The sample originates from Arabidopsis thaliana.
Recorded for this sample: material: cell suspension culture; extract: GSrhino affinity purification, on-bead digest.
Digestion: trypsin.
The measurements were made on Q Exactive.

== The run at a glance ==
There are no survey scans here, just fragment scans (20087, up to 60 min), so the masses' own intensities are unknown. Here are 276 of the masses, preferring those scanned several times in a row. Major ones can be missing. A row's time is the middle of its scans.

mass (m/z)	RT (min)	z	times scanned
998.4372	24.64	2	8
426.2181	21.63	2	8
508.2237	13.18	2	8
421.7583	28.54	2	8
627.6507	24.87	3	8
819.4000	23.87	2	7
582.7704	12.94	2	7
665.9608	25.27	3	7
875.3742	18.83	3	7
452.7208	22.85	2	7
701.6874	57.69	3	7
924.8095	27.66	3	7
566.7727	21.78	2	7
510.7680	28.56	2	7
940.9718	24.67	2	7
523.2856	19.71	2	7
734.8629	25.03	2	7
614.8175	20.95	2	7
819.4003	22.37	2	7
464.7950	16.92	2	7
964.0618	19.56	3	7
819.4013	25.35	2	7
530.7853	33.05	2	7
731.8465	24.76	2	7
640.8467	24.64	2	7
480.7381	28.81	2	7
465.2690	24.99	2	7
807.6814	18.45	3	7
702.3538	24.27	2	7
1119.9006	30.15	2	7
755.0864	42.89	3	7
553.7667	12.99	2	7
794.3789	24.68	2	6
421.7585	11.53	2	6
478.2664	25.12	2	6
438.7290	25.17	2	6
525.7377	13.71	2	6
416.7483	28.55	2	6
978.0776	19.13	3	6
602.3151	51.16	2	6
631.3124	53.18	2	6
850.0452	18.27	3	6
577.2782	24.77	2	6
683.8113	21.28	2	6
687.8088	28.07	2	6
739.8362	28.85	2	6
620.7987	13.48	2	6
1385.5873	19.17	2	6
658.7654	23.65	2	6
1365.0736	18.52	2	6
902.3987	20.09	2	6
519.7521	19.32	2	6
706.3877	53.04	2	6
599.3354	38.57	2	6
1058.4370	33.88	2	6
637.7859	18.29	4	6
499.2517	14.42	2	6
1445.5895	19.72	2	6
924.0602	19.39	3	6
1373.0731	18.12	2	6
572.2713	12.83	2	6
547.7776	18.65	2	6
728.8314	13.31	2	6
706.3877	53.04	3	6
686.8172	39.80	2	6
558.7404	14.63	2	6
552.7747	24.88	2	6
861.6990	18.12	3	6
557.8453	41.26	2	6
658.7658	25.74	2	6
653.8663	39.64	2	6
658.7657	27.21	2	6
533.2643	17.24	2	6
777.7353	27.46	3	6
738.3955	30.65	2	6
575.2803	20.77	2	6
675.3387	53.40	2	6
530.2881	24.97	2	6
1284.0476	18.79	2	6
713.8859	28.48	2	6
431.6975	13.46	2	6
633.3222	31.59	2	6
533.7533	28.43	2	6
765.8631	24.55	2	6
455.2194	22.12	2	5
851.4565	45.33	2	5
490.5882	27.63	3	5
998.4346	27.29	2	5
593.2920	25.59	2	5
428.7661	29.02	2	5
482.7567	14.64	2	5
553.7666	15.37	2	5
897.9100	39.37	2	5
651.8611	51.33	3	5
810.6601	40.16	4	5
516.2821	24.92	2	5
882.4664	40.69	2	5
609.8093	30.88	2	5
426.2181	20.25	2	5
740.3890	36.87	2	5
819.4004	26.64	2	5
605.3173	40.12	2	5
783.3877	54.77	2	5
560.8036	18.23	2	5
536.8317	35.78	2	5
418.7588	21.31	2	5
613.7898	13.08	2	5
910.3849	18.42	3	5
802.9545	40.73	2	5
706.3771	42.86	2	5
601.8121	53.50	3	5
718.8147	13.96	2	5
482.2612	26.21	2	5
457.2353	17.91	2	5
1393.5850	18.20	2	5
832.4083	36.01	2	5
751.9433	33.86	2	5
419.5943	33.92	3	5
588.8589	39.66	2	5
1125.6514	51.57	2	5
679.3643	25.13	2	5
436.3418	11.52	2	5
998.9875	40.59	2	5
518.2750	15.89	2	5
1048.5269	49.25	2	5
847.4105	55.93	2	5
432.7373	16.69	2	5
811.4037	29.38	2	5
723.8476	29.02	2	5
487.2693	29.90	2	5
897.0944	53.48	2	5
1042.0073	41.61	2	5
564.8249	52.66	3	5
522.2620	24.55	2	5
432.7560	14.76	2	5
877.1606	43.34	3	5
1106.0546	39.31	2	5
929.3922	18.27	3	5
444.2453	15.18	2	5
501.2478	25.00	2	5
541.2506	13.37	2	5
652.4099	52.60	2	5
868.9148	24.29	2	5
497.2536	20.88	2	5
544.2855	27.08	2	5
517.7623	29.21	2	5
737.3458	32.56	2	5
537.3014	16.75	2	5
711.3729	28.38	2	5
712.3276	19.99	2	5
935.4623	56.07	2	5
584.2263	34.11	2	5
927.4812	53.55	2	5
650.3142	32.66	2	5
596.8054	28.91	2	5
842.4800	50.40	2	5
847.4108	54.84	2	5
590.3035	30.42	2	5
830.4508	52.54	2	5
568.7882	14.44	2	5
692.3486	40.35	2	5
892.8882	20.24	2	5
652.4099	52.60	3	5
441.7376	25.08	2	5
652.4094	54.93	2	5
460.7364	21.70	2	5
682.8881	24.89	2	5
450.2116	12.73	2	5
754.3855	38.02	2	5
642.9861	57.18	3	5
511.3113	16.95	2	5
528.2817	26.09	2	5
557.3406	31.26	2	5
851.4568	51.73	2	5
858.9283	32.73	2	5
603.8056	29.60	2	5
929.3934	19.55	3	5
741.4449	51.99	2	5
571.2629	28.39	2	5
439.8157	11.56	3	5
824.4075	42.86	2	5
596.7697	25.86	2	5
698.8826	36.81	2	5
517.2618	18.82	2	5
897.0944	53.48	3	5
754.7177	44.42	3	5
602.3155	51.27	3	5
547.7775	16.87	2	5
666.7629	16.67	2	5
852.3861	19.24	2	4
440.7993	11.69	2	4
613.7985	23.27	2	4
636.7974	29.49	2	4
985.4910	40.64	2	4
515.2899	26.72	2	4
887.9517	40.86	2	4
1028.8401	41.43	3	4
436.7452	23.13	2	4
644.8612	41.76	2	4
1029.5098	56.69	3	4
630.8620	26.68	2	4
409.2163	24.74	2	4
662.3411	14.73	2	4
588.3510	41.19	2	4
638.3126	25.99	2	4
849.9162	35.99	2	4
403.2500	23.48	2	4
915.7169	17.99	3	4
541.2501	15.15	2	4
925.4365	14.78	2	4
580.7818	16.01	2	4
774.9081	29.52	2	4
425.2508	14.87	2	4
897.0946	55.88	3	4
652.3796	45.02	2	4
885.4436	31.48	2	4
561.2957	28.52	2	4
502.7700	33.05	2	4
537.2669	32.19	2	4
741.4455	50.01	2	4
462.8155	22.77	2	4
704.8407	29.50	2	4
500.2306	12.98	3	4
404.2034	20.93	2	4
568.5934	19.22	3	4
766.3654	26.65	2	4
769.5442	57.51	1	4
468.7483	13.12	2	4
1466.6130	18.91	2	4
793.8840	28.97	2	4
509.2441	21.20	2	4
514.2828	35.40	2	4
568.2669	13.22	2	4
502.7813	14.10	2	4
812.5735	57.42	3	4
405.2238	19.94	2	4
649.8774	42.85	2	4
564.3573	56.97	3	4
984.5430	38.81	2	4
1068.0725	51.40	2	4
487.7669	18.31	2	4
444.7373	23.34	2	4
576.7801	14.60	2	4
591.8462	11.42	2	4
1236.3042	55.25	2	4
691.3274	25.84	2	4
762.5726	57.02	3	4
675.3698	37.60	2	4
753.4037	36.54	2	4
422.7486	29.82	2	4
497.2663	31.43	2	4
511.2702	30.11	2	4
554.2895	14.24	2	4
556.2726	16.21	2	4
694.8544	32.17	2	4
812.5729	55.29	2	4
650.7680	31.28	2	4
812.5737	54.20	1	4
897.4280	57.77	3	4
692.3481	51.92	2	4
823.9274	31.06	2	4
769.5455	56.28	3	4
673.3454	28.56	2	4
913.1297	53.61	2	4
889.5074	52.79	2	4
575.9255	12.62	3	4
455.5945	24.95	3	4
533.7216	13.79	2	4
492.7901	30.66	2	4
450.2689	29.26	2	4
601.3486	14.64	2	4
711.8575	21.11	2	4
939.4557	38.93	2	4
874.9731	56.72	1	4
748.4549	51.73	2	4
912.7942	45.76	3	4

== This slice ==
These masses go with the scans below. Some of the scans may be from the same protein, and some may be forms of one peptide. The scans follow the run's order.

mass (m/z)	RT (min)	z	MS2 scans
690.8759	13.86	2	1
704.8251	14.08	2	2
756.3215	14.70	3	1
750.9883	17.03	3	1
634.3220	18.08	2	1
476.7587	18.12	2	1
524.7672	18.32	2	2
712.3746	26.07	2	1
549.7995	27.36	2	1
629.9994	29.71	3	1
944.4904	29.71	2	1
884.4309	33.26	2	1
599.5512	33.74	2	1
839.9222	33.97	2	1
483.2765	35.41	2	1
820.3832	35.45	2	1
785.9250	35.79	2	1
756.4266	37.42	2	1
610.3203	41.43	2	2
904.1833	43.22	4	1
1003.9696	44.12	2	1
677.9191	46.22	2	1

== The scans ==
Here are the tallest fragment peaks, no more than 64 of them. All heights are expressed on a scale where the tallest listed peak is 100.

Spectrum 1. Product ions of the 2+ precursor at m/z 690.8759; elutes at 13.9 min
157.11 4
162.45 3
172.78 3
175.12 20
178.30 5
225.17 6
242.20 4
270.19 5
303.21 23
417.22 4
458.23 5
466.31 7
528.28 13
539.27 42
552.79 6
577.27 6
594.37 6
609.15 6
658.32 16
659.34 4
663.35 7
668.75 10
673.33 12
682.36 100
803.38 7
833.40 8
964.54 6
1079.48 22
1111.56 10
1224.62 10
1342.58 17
Peptide matches: {"RLPVQQNQQGGR": "very likely"}
Annotation:
175.12 → y(1)
417.22 → y(4)
458.23 → y(8)²⁺
1111.56 → y(10)
1224.62 → y(11)
270.19 → b(2)
466.31 → b(4)
594.37 → b(5)
964.54 → b(8)
157.11 → y(1)-H2O
242.20 → a(2)
682.36 → prec-NH3²⁺

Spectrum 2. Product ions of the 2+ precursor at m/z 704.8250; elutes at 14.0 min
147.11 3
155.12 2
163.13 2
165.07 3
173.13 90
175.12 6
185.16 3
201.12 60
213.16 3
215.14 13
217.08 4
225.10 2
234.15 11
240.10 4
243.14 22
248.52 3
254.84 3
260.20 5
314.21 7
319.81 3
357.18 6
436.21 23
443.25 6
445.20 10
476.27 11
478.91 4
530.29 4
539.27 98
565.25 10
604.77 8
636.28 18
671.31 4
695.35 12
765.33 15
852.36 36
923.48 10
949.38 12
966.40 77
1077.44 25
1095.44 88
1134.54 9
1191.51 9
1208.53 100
Peptide matches: {"TVIENSEAESDSK": "near certain"}
Annotation:
147.11 → y(1)
234.15 → y(2)
436.21 → y(4)
565.25 → y(5)
765.33 → y(7)
852.36 → y(8)
966.40 → y(9)
1095.44 → y(10)
1208.53 → y(11)
604.77 → y(11)²⁺
201.12 → b(2)
314.21 → b(3)
443.25 → b(4)
949.38 → y(9)-NH3
1077.44 → y(10)-H2O
1191.51 → y(11)-NH3
173.13 → a(2)
185.16 → int(VI-CO)
213.16 → int(VI)
215.14 → int(IE-CO)
217.08 → int(SE)
243.14 → int(IE)
357.18 → int(IEN)

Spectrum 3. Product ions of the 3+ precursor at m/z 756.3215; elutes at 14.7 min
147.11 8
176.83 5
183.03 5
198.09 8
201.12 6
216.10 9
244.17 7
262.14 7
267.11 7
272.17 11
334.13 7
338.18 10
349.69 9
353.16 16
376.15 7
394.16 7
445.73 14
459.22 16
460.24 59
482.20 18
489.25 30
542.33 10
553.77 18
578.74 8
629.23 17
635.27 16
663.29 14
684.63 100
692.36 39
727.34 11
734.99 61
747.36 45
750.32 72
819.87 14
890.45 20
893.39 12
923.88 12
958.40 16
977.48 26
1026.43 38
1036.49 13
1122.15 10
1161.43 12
Peptide matches: {"SQHEM[Oxidation]WSGSDESSSQKPTDK": "near certain"}
Annotation:
147.11 → y(1)
262.14 → y(2)
460.24 → y(4)
890.45 → y(8)
445.73 → y(8)²⁺
977.48 → y(9)
489.25 → y(9)²⁺
553.77 → y(10)²⁺
819.87 → y(15)²⁺
893.39 → y(16)²⁺
1026.43 → y(18)²⁺
684.63 → y(18)³⁺
216.10 → b(2)
353.16 → b(3)
482.20 → b(4)
629.23 → b(5)
1161.43 → b(10)
349.69 → y(6)-H2O²⁺
198.09 → b(2)-H2O
734.99 → prec-CH4SO³⁺
750.32 → prec-H2O³⁺
267.11 → int(HE)

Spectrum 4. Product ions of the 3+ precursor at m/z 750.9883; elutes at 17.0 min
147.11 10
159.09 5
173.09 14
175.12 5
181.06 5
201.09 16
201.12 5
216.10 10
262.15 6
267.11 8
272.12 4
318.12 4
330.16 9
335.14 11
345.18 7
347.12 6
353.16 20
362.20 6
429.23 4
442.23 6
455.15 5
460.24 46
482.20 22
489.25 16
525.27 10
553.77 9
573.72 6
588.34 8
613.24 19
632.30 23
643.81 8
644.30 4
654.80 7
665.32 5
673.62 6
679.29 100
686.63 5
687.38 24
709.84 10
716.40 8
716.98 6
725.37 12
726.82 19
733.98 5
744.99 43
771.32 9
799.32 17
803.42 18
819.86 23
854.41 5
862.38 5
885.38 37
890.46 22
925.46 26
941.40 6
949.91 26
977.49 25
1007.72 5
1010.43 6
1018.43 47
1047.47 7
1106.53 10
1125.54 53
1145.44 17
Compared with scan 3, the neutral mass is about 16.00 Da lighter. Recurring here: that scan's b(4), y(1), y(4), y(8), y(9), y(9)²⁺, y(10)²⁺ and y(15)²⁺. Shifted by that mass, divided by the ion's charge: that scan's b(5) to 613.24, b(10) to 1145.44, y(16)²⁺ to 885.38, y(18)²⁺ to 1018.43, y(18)³⁺ to 679.29.
Peptide matches: {"SQHEMWSGSDESSSQKPTDK": "near certain"}
Annotation:
147.11 → y(1)
460.24 → y(4)
588.34 → y(5)
716.40 → y(6)
803.42 → y(7)
890.46 → y(8)
977.49 → y(9)
489.25 → y(9)²⁺
1106.53 → y(10)
553.77 → y(10)²⁺
654.80 → y(12)²⁺
726.82 → y(14)²⁺
819.86 → y(15)²⁺
885.38 → y(16)²⁺
949.91 → y(17)²⁺
1018.43 → y(18)²⁺
679.29 → y(18)³⁺
216.10 → b(2)
353.16 → b(3)
482.20 → b(4)
613.24 → b(5)
799.32 → b(6)
1145.44 → b(10)
345.18 → y(3)-H2O
173.09 → y(3)-H2O²⁺
442.23 → y(4)-H2O
941.40 → y(17)-NH3²⁺
335.14 → b(3)-H2O
771.32 → a(6)
744.99 → prec-H2O³⁺
267.11 → int(HE)
318.12 → int(MW)
347.12 → int(SGSD)
159.09 → Imm-W

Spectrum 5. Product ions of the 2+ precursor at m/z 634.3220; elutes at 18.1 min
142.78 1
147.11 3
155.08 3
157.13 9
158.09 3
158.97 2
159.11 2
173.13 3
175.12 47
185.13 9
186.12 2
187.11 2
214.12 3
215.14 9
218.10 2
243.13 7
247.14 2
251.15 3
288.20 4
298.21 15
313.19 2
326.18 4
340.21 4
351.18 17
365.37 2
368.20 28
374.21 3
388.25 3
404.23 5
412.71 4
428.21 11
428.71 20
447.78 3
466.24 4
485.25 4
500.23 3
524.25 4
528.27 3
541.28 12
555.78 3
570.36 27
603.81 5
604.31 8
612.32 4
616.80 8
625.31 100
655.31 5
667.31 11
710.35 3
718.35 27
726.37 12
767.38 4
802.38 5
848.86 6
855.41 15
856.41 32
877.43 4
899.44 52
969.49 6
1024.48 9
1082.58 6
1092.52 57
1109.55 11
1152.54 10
Peptide matches: unidentified

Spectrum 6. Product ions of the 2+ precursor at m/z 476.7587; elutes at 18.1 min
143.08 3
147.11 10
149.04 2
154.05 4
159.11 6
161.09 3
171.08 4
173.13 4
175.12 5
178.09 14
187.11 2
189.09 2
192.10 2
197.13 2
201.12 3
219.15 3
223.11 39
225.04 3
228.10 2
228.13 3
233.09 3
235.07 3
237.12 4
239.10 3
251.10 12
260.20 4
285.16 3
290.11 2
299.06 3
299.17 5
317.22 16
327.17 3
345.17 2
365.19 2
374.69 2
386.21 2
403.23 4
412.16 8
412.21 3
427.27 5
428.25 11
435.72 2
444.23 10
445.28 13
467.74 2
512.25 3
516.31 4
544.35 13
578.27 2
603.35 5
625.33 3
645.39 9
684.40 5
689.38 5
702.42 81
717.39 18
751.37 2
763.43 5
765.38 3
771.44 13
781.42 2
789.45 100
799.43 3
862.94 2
Peptide matches: {"YSGTVQGLK": "near certain"}
Annotation:
147.11 → y(1)
260.20 → y(2)
317.22 → y(3)
445.28 → y(4)
544.35 → y(5)
645.39 → y(6)
702.42 → y(7)
789.45 → y(8)
251.10 → b(2)
427.27 → y(4)-H2O
428.25 → y(4)-NH3
684.40 → y(7)-H2O
771.44 → y(8)-H2O
233.09 → b(2)-H2O
290.11 → b(3)-H2O
223.11 → a(2)
173.13 → int(TV-CO)
201.12 → int(TV)
228.13 → int(VQ)
285.16 → int(VQG)
299.17 → int(QGL)

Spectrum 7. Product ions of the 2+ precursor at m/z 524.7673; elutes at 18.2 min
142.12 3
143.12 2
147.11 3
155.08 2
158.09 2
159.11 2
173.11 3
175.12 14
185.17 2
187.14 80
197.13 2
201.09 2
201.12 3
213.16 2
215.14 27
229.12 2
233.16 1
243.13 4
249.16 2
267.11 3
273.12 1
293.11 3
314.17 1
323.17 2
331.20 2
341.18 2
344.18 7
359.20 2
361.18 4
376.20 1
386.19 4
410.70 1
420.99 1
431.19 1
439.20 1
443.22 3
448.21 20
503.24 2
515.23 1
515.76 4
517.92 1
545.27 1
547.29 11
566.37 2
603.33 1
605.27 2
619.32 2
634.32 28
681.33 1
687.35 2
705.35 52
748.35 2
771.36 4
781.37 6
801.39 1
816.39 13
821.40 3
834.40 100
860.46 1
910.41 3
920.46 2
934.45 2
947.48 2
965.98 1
Peptide matches: {"TLEASVSADR": "near certain"}
Annotation:
175.12 → y(1)
361.18 → y(3)
448.21 → y(4)
547.29 → y(5)
634.32 → y(6)
705.35 → y(7)
834.40 → y(8)
947.48 → y(9)
215.14 → b(2)
344.18 → b(3)
158.09 → y(1)-NH3
273.12 → y(2)-NH3
431.19 → y(4)-NH3
687.35 → y(7)-H2O
816.39 → y(8)-H2O
197.13 → b(2)-H2O
187.14 → a(2)
515.76 → prec-H2O²⁺
201.09 → int(EA)
243.13 → int(LE)
314.17 → int(LEA)

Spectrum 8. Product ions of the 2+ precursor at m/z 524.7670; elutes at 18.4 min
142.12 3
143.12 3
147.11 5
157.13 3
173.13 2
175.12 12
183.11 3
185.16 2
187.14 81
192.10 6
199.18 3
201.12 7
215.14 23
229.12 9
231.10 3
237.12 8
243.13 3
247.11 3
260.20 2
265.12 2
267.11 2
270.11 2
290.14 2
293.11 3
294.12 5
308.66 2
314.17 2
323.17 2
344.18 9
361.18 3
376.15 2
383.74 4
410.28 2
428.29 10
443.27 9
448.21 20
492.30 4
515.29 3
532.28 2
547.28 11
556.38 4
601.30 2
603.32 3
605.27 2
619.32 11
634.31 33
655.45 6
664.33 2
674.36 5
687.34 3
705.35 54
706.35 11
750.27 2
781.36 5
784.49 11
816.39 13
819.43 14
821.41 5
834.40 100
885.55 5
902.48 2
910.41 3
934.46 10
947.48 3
Same precursor as scan 7 and at about the same time. Recurring here: that scan's y(1), y(3), y(4), y(5), y(6), y(7), y(8) and y(9).
Peptide matches: {"TLEASVSADR": "near certain"}
Annotation:
175.12 → y(1)
290.14 → y(2)
361.18 → y(3)
448.21 → y(4)
547.28 → y(5)
634.31 → y(6)
705.35 → y(7)
834.40 → y(8)
947.48 → y(9)
215.14 → b(2)
344.18 → b(3)
308.66 → y(6)-H2O²⁺
687.34 → y(7)-H2O
816.39 → y(8)-H2O
187.14 → a(2)
243.13 → int(LE)
314.17 → int(LEA)

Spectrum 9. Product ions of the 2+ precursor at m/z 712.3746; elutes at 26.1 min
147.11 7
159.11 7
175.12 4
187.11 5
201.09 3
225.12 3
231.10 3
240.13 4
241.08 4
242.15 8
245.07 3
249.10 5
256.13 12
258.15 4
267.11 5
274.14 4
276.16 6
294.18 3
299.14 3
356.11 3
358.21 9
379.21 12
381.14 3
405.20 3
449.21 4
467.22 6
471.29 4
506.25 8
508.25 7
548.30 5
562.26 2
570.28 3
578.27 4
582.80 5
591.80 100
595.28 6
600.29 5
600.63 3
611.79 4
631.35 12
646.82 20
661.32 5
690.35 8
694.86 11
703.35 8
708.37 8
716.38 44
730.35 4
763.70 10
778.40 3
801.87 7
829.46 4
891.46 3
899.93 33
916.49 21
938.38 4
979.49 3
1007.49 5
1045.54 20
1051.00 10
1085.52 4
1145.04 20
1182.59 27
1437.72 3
Peptide matches: {"IQHESIPLTEEK": "near certain"}
Annotation:
147.11 → y(1)
276.16 → y(2)
405.20 → y(3)
506.25 → y(4)
716.38 → y(6)
829.46 → y(7)
916.49 → y(8)
1045.54 → y(9)
1182.59 → y(10)
591.80 → y(10)²⁺
242.15 → b(2)
379.21 → b(3)
508.25 → b(4)
595.28 → b(5)
708.37 → b(6)
258.15 → y(2)-H2O
582.80 → y(10)-H2O²⁺
646.82 → y(11)-H2O²⁺
225.12 → b(2)-NH3
690.35 → b(6)-H2O
231.10 → int(TE)
249.10 → int(HE-H2O)
267.11 → int(HE)
467.22 → int(HESI)
570.28 → int(PLTEE)

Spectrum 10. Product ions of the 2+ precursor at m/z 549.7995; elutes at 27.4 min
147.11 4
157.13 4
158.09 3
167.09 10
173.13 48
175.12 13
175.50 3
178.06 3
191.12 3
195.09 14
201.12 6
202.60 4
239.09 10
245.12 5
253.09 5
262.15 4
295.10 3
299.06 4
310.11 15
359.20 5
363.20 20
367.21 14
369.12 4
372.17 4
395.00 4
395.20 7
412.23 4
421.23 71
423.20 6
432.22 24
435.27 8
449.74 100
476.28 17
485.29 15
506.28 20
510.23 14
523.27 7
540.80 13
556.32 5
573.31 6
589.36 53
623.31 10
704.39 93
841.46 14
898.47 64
Peptide matches: {"SLGHDLLTSR": "near certain"}
Annotation:
175.12 → y(1)
262.15 → y(2)
363.20 → y(3)
476.28 → y(4)
589.36 → y(5)
704.39 → y(6)
841.46 → y(7)
421.23 → y(7)²⁺
898.47 → y(8)
449.74 → y(8)²⁺
506.28 → y(9)²⁺
201.12 → b(2)
395.20 → b(4)
510.23 → b(5)
623.31 → b(6)
158.09 → y(1)-NH3
245.12 → y(2)-NH3
412.23 → y(7)-H2O²⁺
173.13 → a(2)
367.21 → a(4)
167.09 → int(GH-CO)
195.09 → int(GH)
253.09 → int(HD)
310.11 → int(GHD)

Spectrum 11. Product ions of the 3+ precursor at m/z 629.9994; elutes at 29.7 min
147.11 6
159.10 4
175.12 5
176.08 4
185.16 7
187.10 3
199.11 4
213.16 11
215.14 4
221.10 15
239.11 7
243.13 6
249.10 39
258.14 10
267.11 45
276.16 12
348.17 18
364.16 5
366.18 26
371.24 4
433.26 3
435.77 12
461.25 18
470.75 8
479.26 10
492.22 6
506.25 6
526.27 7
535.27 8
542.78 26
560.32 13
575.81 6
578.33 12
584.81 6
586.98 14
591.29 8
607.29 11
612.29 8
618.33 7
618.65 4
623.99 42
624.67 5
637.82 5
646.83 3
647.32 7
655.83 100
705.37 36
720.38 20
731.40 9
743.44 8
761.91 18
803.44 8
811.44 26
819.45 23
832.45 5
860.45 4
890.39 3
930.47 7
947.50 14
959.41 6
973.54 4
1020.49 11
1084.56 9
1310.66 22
Peptide matches: {"EHVLVPEHQVLTTEEK": "near certain"}
Annotation:
147.11 → y(1)
276.16 → y(2)
506.25 → y(4)
607.29 → y(5)
720.38 → y(6)
819.45 → y(7)
947.50 → y(8)
1084.56 → y(9)
542.78 → y(9)²⁺
1310.66 → y(11)
655.83 → y(11)²⁺
705.37 → y(12)²⁺
761.91 → y(13)²⁺
811.44 → y(14)²⁺
586.98 → y(15)³⁺
267.11 → b(2)
366.18 → b(3)
479.26 → b(4)
578.33 → b(5)
535.27 → b(9)²⁺
584.81 → b(10)²⁺
258.14 → y(2)-H2O
930.47 → y(8)-NH3
646.83 → y(11)-H2O²⁺
647.32 → y(11)-NH3²⁺
249.10 → b(2)-H2O
348.17 → b(3)-H2O
461.25 → b(4)-H2O
560.32 → b(5)-H2O
526.27 → b(9)-H2O²⁺
575.81 → b(10)-H2O²⁺
239.11 → a(2)
623.99 → prec-H2O³⁺
185.16 → int(VL-CO)
213.16 → int(VL)
215.14 → int(LT)
364.16 → int(PEH)
492.22 → int(PEHQ)
591.29 → int(PEHQV)

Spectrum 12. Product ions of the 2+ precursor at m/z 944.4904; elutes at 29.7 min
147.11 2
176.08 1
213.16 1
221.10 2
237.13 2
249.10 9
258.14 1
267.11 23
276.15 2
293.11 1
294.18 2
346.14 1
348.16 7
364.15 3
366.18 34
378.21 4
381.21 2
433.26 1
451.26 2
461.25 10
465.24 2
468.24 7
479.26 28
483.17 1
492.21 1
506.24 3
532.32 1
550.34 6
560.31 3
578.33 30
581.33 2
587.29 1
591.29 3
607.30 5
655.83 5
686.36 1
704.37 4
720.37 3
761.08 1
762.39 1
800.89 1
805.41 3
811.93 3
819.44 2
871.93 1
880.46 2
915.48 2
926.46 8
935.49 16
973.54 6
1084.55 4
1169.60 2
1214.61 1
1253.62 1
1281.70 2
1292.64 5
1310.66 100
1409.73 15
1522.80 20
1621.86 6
Same neutral mass as scan 11, in a different charge state and at about the same time. Shared peaks include scan 11's y(2), y(4), y(5), y(6), y(7), y(9), y(11) and y(11)²⁺.
Peptide matches: {"EHVLVPEHQVLTTEEK": "near certain"}
Annotation:
147.11 → y(1)
276.15 → y(2)
506.24 → y(4)
607.30 → y(5)
720.37 → y(6)
819.44 → y(7)
1084.55 → y(9)
1310.66 → y(11)
655.83 → y(11)²⁺
1409.73 → y(12)
1522.80 → y(13)
1621.86 → y(14)
267.11 → b(2)
366.18 → b(3)
479.26 → b(4)
578.33 → b(5)
1281.70 → b(11)
258.14 → y(2)-H2O
1292.64 → y(11)-H2O
249.10 → b(2)-H2O
348.16 → b(3)-H2O
461.25 → b(4)-H2O
560.31 → b(5)-H2O
451.26 → a(4)
550.34 → a(5)
935.49 → prec-H2O²⁺
213.16 → int(VL)
237.13 → int(HV)
591.29 → int(PEHQV)
704.37 → int(PEHQVL)

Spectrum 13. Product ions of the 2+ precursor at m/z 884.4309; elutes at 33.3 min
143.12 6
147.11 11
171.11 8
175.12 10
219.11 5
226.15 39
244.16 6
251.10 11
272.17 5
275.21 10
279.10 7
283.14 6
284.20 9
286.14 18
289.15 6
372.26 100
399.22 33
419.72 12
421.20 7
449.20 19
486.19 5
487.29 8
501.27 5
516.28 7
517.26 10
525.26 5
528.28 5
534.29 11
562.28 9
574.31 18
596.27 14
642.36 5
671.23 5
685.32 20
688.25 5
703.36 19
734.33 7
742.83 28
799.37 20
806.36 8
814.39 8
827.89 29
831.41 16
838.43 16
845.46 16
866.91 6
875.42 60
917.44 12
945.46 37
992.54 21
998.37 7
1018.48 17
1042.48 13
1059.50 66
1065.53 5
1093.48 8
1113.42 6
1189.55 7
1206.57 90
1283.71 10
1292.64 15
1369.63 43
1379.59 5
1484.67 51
Peptide matches: {"LGIDYFNNQESDPKK": "near certain"}
Annotation:
147.11 → y(1)
275.21 → y(2)
372.26 → y(3)
487.29 → y(4)
574.31 → y(5)
703.36 → y(6)
831.41 → y(7)
945.46 → y(8)
1059.50 → y(9)
1206.57 → y(10)
1369.63 → y(11)
685.32 → y(11)²⁺
1484.67 → y(12)
742.83 → y(12)²⁺
799.37 → y(13)²⁺
827.89 → y(14)²⁺
171.11 → b(2)
284.20 → b(3)
399.22 → b(4)
562.28 → b(5)
814.39 → y(7)-NH3
1042.48 → y(9)-NH3
1189.55 → y(10)-NH3
806.36 → b(7)-NH3
143.12 → a(2)
534.29 → a(5)
875.42 → prec-H2O²⁺
226.15 → int(PK)
251.10 → int(DY-CO)
279.10 → int(DY)
286.14 → int(GID)
449.20 → int(GIDY)
486.19 → int(NNQE)

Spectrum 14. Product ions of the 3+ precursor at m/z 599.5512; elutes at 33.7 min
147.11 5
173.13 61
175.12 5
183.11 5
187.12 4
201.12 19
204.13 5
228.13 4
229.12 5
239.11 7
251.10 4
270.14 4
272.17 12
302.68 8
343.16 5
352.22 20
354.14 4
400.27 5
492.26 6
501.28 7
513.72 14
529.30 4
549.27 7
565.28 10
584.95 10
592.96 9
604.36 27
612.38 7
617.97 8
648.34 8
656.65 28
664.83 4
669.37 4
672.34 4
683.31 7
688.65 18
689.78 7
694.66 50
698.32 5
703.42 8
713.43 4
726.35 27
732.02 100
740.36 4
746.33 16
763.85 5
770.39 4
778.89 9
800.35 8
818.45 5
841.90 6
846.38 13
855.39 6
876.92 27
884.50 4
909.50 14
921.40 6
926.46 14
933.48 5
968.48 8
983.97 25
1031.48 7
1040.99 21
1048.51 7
Peptide matches: unknown

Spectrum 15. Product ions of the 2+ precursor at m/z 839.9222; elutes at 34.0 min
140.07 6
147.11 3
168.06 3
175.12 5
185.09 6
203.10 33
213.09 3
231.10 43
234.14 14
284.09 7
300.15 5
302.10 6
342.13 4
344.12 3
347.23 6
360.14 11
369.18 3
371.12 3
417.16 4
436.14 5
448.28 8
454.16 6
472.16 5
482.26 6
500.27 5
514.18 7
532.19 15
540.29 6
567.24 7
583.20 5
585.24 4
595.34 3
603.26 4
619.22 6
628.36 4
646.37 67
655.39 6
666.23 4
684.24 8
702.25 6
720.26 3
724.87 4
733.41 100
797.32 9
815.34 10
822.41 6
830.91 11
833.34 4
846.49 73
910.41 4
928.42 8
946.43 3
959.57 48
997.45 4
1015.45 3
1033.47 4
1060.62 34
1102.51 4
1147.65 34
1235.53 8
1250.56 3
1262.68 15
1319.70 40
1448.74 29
Peptide matches: {"TEEGDSTLLSPTTISK": "near certain"}
Annotation:
147.11 → y(1)
234.14 → y(2)
347.23 → y(3)
448.28 → y(4)
646.37 → y(6)
733.41 → y(7)
846.49 → y(8)
959.57 → y(9)
1060.62 → y(10)
1147.65 → y(11)
1262.68 → y(12)
1319.70 → y(13)
1448.74 → y(14)
724.87 → y(14)²⁺
231.10 → b(2)
360.14 → b(3)
417.16 → b(4)
532.19 → b(5)
619.22 → b(6)
720.26 → b(7)
833.34 → b(8)
946.43 → b(9)
1033.47 → b(10)
628.36 → y(6)-H2O
213.09 → b(2)-H2O
342.13 → b(3)-H2O
514.18 → b(5)-H2O
702.25 → b(7)-H2O
815.34 → b(8)-H2O
928.42 → b(9)-H2O
1015.45 → b(10)-H2O
203.10 → a(2)
830.91 → prec-H2O²⁺
185.09 → int(SP)
284.09 → int(EGD-H2O)
300.15 → int(PTT)
302.10 → int(EGD)
500.27 → int(PTTIS)

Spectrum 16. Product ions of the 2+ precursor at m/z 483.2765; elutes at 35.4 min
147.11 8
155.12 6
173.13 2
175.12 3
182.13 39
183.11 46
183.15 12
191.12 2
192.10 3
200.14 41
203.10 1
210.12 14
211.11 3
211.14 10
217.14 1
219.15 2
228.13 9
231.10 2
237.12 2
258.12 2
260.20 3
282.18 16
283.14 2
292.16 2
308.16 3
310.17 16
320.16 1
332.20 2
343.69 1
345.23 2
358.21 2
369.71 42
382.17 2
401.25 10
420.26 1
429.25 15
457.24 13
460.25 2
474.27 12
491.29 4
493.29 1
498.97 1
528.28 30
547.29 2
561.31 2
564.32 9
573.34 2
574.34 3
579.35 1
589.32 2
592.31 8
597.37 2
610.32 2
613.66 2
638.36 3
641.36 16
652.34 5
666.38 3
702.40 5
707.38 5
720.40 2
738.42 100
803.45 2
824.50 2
Peptide matches: {"QVPLAFYK": "near certain"}
Annotation:
147.11 → y(1)
310.17 → y(2)
457.24 → y(3)
528.28 → y(4)
641.36 → y(5)
738.42 → y(6)
369.71 → y(6)²⁺
228.13 → b(2)
292.16 → y(2)-H2O
210.12 → b(2)-H2O
211.11 → b(2)-NH3
308.16 → b(3)-NH3
420.26 → b(4)-H2O
491.29 → b(5)-H2O
638.36 → b(6)-H2O
200.14 → a(2)
474.27 → prec-H2O²⁺
183.15 → int(PL-CO)
211.14 → int(PL)
282.18 → int(PLA)
332.20 → int(LAF)
382.17 → int(AFY)
429.25 → int(PLAF)
592.31 → int(PLAFY)

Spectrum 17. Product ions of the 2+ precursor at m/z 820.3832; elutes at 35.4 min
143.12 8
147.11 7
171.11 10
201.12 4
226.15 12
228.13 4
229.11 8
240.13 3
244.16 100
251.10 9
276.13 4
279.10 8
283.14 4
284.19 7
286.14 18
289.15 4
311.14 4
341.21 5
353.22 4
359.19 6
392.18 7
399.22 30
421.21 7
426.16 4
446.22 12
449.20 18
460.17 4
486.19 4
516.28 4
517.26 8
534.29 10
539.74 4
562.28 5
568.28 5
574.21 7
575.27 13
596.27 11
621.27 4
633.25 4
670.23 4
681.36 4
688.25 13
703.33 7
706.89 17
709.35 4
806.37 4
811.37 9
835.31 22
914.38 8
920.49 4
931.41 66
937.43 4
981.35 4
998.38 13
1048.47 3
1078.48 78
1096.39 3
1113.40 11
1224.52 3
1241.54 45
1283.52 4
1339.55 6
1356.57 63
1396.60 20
Against scan 13, this peptide measures about 128.10 Da lighter. Recurring here: that scan's b(2), b(3), b(4), b(5) and y(1). Moved by the same mass: that scan's y(3) to 244.16 (y(2) here), y(4) to 359.19 (y(3) here), y(5) to 446.22 (y(4) here), y(6) to 575.27 (y(5) here), y(7) to 703.33 (y(6) here).
Peptide matches: {"LGIDYFNNQESDPK": "near certain"}
Annotation:
147.11 → y(1)
244.16 → y(2)
359.19 → y(3)
446.22 → y(4)
575.27 → y(5)
703.33 → y(6)
931.41 → y(8)
1078.48 → y(9)
539.74 → y(9)²⁺
1241.54 → y(10)
621.27 → y(10)²⁺
1356.57 → y(11)
171.11 → b(2)
284.19 → b(3)
399.22 → b(4)
562.28 → b(5)
709.35 → b(6)
1396.60 → b(12)
226.15 → y(2)-H2O
914.38 → y(8)-NH3
1224.52 → y(10)-NH3
1339.55 → y(11)-NH3
806.37 → b(7)-NH3
1048.47 → b(9)-NH3
143.12 → a(2)
534.29 → a(5)
681.36 → a(6)
811.37 → prec-H2O²⁺
251.10 → int(DY-CO)
279.10 → int(DY)
283.14 → int(YF-CO)
286.14 → int(GID)
311.14 → int(YF)
392.18 → int(IDY)
426.16 → int(DYF)
449.20 → int(GIDY)
460.17 → int(QESD)
486.19 → int(NNQE)

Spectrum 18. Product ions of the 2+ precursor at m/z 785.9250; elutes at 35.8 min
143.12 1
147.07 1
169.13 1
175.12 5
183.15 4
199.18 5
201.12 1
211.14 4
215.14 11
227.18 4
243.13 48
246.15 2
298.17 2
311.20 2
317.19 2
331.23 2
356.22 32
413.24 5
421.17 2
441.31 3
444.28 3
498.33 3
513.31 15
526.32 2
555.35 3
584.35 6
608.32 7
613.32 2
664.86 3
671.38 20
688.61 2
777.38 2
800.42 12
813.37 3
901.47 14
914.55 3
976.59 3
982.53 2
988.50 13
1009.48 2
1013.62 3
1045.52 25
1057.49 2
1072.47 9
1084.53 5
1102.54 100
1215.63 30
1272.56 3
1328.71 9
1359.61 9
Peptide matches: {"LEILGGSTESAPVAAR": "near certain"}
Annotation:
175.12 → y(1)
246.15 → y(2)
317.19 → y(3)
513.31 → y(5)
584.35 → y(6)
671.38 → y(7)
800.42 → y(8)
901.47 → y(9)
988.50 → y(10)
1045.52 → y(11)
1102.54 → y(12)
1215.63 → y(13)
608.32 → y(13)²⁺
1328.71 → y(14)
664.86 → y(14)²⁺
243.13 → b(2)
356.22 → b(3)
526.32 → b(5)
1084.53 → y(12)-H2O
215.14 → a(2)
498.33 → a(5)
199.18 → int(IL-CO)
227.18 → int(IL)
413.24 → int(EILG)

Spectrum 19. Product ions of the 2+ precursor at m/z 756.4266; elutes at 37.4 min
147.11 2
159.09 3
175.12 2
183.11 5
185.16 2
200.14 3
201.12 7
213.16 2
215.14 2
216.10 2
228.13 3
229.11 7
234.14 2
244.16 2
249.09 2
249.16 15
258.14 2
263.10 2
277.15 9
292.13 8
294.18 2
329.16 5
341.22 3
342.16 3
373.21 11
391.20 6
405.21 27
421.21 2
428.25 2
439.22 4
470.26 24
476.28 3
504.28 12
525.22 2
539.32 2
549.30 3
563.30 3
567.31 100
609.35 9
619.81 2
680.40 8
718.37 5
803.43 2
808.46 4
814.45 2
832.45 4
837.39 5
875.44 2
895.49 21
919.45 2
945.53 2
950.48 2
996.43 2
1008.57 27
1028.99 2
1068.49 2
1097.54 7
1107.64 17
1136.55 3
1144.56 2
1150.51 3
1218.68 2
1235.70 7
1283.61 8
Peptide matches: {"IYQVLSQIPPPEK": "near certain"}
Annotation:
147.11 → y(1)
373.21 → y(3)
470.26 → y(4)
567.31 → y(5)
680.40 → y(6)
808.46 → y(7)
895.49 → y(8)
1008.57 → y(9)
1107.64 → y(10)
1235.70 → y(11)
277.15 → b(2)
405.21 → b(3)
504.28 → b(4)
832.45 → b(7)
258.14 → y(2)-H2O
549.30 → y(5)-H2O
609.35 → y(11)-H2O²⁺
814.45 → b(7)-H2O
1218.68 → b(11)-H2O
249.16 → a(2)
476.28 → a(4)
183.11 → int(LS-H2O)
185.16 → int(VL-CO)
200.14 → int(QV-CO)
201.12 → int(LS)
213.16 → int(VL)
216.10 → int(SQ)
228.13 → int(QV)
292.13 → int(YQ)
341.22 → int(QVL)
421.21 → int(PPPE)
428.25 → int(QVLS)

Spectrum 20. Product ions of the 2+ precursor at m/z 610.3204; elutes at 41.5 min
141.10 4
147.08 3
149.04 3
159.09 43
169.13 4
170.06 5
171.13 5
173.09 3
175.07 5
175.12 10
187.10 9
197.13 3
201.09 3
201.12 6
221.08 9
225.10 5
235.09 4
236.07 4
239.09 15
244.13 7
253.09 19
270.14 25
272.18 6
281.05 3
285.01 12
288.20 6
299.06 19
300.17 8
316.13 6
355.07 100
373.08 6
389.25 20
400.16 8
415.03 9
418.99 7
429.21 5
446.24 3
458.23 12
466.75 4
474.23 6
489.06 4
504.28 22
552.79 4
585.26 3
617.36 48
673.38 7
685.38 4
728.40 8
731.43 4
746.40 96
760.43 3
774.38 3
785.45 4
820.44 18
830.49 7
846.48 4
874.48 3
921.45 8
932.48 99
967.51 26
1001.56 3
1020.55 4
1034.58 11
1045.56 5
Peptide matches: {"SSLWEIDTLR": "near certain"}
Annotation:
175.12 → y(1)
288.20 → y(2)
389.25 → y(3)
504.28 → y(4)
617.36 → y(5)
746.40 → y(6)
932.48 → y(7)
466.75 → y(7)²⁺
1045.56 → y(8)
175.07 → b(2)
474.23 → b(4)
728.40 → y(6)-H2O
458.23 → y(7)-NH3²⁺
270.14 → b(3)-H2O
585.26 → b(5)-H2O
147.08 → a(2)
446.24 → a(4)
201.12 → int(SL)
272.18 → int(LW-CO)
300.17 → int(LW)
316.13 → int(WE)
429.21 → int(LWE)

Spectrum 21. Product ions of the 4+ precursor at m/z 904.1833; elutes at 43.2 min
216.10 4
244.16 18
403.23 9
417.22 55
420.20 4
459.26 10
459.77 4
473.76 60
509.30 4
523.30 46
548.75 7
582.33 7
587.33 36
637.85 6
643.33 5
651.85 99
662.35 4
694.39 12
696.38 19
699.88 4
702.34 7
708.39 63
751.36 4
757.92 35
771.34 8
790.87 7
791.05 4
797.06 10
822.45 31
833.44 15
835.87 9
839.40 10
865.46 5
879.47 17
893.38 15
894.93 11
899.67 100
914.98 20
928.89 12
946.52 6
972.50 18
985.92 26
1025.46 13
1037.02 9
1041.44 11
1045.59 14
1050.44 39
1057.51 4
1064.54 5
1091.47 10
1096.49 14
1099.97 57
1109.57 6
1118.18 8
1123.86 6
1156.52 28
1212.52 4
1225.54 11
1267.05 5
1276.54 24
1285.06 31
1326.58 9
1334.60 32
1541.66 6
Peptide matches: {"RNPTINHLVQEIVENADETNTEAGEHNESQPK": "near certain"}
Annotation:
244.16 → y(2)
459.26 → y(4)
702.34 → y(6)
839.40 → y(7)
420.20 → y(7)²⁺
1025.46 → y(9)
1096.49 → y(10)
548.75 → y(10)²⁺
1225.54 → y(11)
1326.58 → y(12)
771.34 → y(14)²⁺
835.87 → y(15)²⁺
893.38 → y(16)²⁺
928.89 → y(17)²⁺
985.92 → y(18)²⁺
1050.44 → y(19)²⁺
1099.97 → y(20)²⁺
1156.52 → y(21)²⁺
1285.06 → y(23)²⁺
1334.60 → y(24)²⁺
582.33 → b(5)
696.38 → b(6)
833.44 → b(7)
417.22 → b(7)²⁺
946.52 → b(8)
473.76 → b(8)²⁺
1045.59 → b(9)
523.30 → b(9)²⁺
587.33 → b(10)²⁺
651.85 → b(11)²⁺
708.39 → b(12)²⁺
757.92 → b(13)²⁺
822.45 → b(14)²⁺
879.47 → b(15)²⁺
914.98 → b(16)²⁺
972.50 → b(17)²⁺
1037.02 → b(18)²⁺
797.06 → b(21)³⁺
1041.44 → y(19)-H2O²⁺
1091.47 → y(20)-NH3²⁺
1212.52 → y(22)-NH3²⁺
1276.54 → y(23)-NH3²⁺
643.33 → b(11)-NH3²⁺
699.88 → b(12)-NH3²⁺
899.67 → prec-H2O⁴⁺
216.10 → int(TN)

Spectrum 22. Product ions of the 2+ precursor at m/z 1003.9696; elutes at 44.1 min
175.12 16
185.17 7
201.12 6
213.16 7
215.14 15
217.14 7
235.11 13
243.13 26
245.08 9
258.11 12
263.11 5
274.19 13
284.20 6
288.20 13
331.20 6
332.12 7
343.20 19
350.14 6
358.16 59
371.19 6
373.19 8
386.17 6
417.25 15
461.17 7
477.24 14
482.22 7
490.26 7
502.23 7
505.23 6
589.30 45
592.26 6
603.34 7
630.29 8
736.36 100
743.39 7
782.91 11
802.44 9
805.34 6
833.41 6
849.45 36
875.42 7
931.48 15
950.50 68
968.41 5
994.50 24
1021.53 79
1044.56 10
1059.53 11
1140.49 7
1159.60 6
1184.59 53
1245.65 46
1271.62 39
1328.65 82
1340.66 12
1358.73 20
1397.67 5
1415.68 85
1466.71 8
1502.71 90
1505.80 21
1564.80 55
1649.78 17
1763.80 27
Peptide matches: {"IEDFSSGSYATIFGDEIR": "near certain"}
Annotation:
175.12 → y(1)
288.20 → y(2)
417.25 → y(3)
589.30 → y(5)
736.36 → y(6)
849.45 → y(7)
950.50 → y(8)
1021.53 → y(9)
1184.59 → y(10)
1271.62 → y(11)
1328.65 → y(12)
1415.68 → y(13)
1502.71 → y(14)
1649.78 → y(15)
243.13 → b(2)
358.16 → b(3)
505.23 → b(4)
592.26 → b(5)
1397.67 → y(13)-H2O
805.34 → b(8)-H2O
968.41 → b(9)-H2O
1140.49 → b(11)-H2O
215.14 → a(2)
477.24 → a(4)
235.11 → int(FS)
245.08 → int(ED)
263.11 → int(DF)
332.12 → int(DFS-H2O)
350.14 → int(DFS)

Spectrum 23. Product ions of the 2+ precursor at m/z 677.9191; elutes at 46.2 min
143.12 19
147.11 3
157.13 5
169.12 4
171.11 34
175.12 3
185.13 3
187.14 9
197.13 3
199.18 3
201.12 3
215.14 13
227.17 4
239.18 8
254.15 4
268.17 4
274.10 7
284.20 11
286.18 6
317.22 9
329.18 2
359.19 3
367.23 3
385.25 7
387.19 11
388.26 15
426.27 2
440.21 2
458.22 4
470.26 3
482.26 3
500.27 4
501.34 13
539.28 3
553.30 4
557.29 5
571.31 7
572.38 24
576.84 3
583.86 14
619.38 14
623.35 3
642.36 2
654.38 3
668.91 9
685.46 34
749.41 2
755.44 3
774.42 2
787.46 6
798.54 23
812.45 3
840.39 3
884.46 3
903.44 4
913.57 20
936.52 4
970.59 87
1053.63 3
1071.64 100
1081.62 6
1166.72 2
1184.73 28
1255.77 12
Peptide matches: {"VALTGDIIALAGLK": "near certain"}
Annotation:
147.11 → y(1)
317.22 → y(3)
388.26 → y(4)
501.34 → y(5)
572.38 → y(6)
685.46 → y(7)
798.54 → y(8)
913.57 → y(9)
970.59 → y(10)
1071.64 → y(11)
1184.73 → y(12)
1255.77 → y(13)
171.11 → b(2)
284.20 → b(3)
385.25 → b(4)
557.29 → b(6)
1053.63 → y(11)-H2O
583.86 → y(12)-H2O²⁺
619.38 → y(13)-H2O²⁺
367.23 → b(4)-H2O
539.28 → b(6)-H2O
143.12 → a(2)
668.91 → prec-H2O²⁺
157.13 → int(AL-CO)
185.13 → int(AL)
187.14 → int(LT-CO)
197.13 → int(LT-H2O)
199.18 → int(II-CO)
215.14 → int(LT)
227.17 → int(II)
268.17 → int(ALT-H2O)
274.10 → int(TGD)
286.18 → int(ALT)
387.19 → int(LTGD)

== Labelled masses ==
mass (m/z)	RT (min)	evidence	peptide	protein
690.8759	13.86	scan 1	RLPVQQNQQGGR	RRM domain-containing protein (A0A178WFZ5)
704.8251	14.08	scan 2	TVIENSEAESDSK	CCAAT-binding factor domain-containing protein (A0A5S9WZ01)
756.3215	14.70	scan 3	SQHEM[Oxidation]WSGSDESSSQKPTDK	CCAAT-binding factor domain-containing protein (A0A5S9WZ01)
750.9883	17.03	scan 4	SQHEMWSGSDESSSQKPTDK	CCAAT-binding factor domain-containing protein (A0A5S9WZ01)
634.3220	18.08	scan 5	no label	-
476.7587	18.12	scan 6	YSGTVQGLK	ADNT1
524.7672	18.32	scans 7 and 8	TLEASVSADR	CCAAT-binding factor domain-containing protein (A0A5S9WZ01)
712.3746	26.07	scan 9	IQHESIPLTEEK	PPI1
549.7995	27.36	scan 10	SLGHDLLTSR	CCAAT-binding factor domain-containing protein (A0A5S9WZ01)
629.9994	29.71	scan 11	EHVLVPEHQVLTTEEK	NRPB5A
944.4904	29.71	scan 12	EHVLVPEHQVLTTEEK	NRPB5A
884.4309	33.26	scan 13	LGIDYFNNQESDPKK	CCAAT-binding factor domain-containing protein (A0A5S9WZ01)
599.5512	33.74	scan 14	no label	-
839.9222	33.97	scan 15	TEEGDSTLLSPTTISK	CCAAT-binding factor domain-containing protein (A0A5S9WZ01)
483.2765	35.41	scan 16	QVPLAFYK	CCAAT-binding factor domain-containing protein (A0A5S9WZ01)
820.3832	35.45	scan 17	LGIDYFNNQESDPK	CCAAT-binding factor domain-containing protein (A0A5S9WZ01)
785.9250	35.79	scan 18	LEILGGSTESAPVAAR	RRM domain-containing protein (A0A178WFZ5)
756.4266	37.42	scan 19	IYQVLSQIPPPEK	CCAAT-binding factor domain-containing protein (A0A5S9WZ01)
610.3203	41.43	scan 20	SSLWEIDTLR	CCAAT-binding factor domain-containing protein (A0A5S9WZ01)
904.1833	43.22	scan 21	RNPTINHLVQEIVENADETNTEAGEHNESQPK	CCAAT-binding factor domain-containing protein (A0A5S9WZ01)
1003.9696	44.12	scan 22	IEDFSSGSYATIFGDEIR	CCAAT-binding factor domain-containing protein (A0A5S9WZ01)
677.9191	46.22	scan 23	VALTGDIIALAGLK	CPEFG

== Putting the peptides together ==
- Scans 1 and 18: 2 peptides of RRM domain-containing protein (AXX17_At1g59980, A0A178WFZ5). These scans cover residues 179-194 and 231-242 of its 294 residues.
- Scans 2, 3, 4, 7, 8, 10, 13, 15, 16, 17, 19, 20, 21 and 22: 12 peptides of CCAAT-binding factor domain-containing protein (C24_LOCUS7924, A0A5S9WZ01). These scans cover residues 22-31, 188-210, 220-232, 237-256, 261-276, 427-458, 465-479, 485-494, 523-540 and 545-552 of its 578 residues.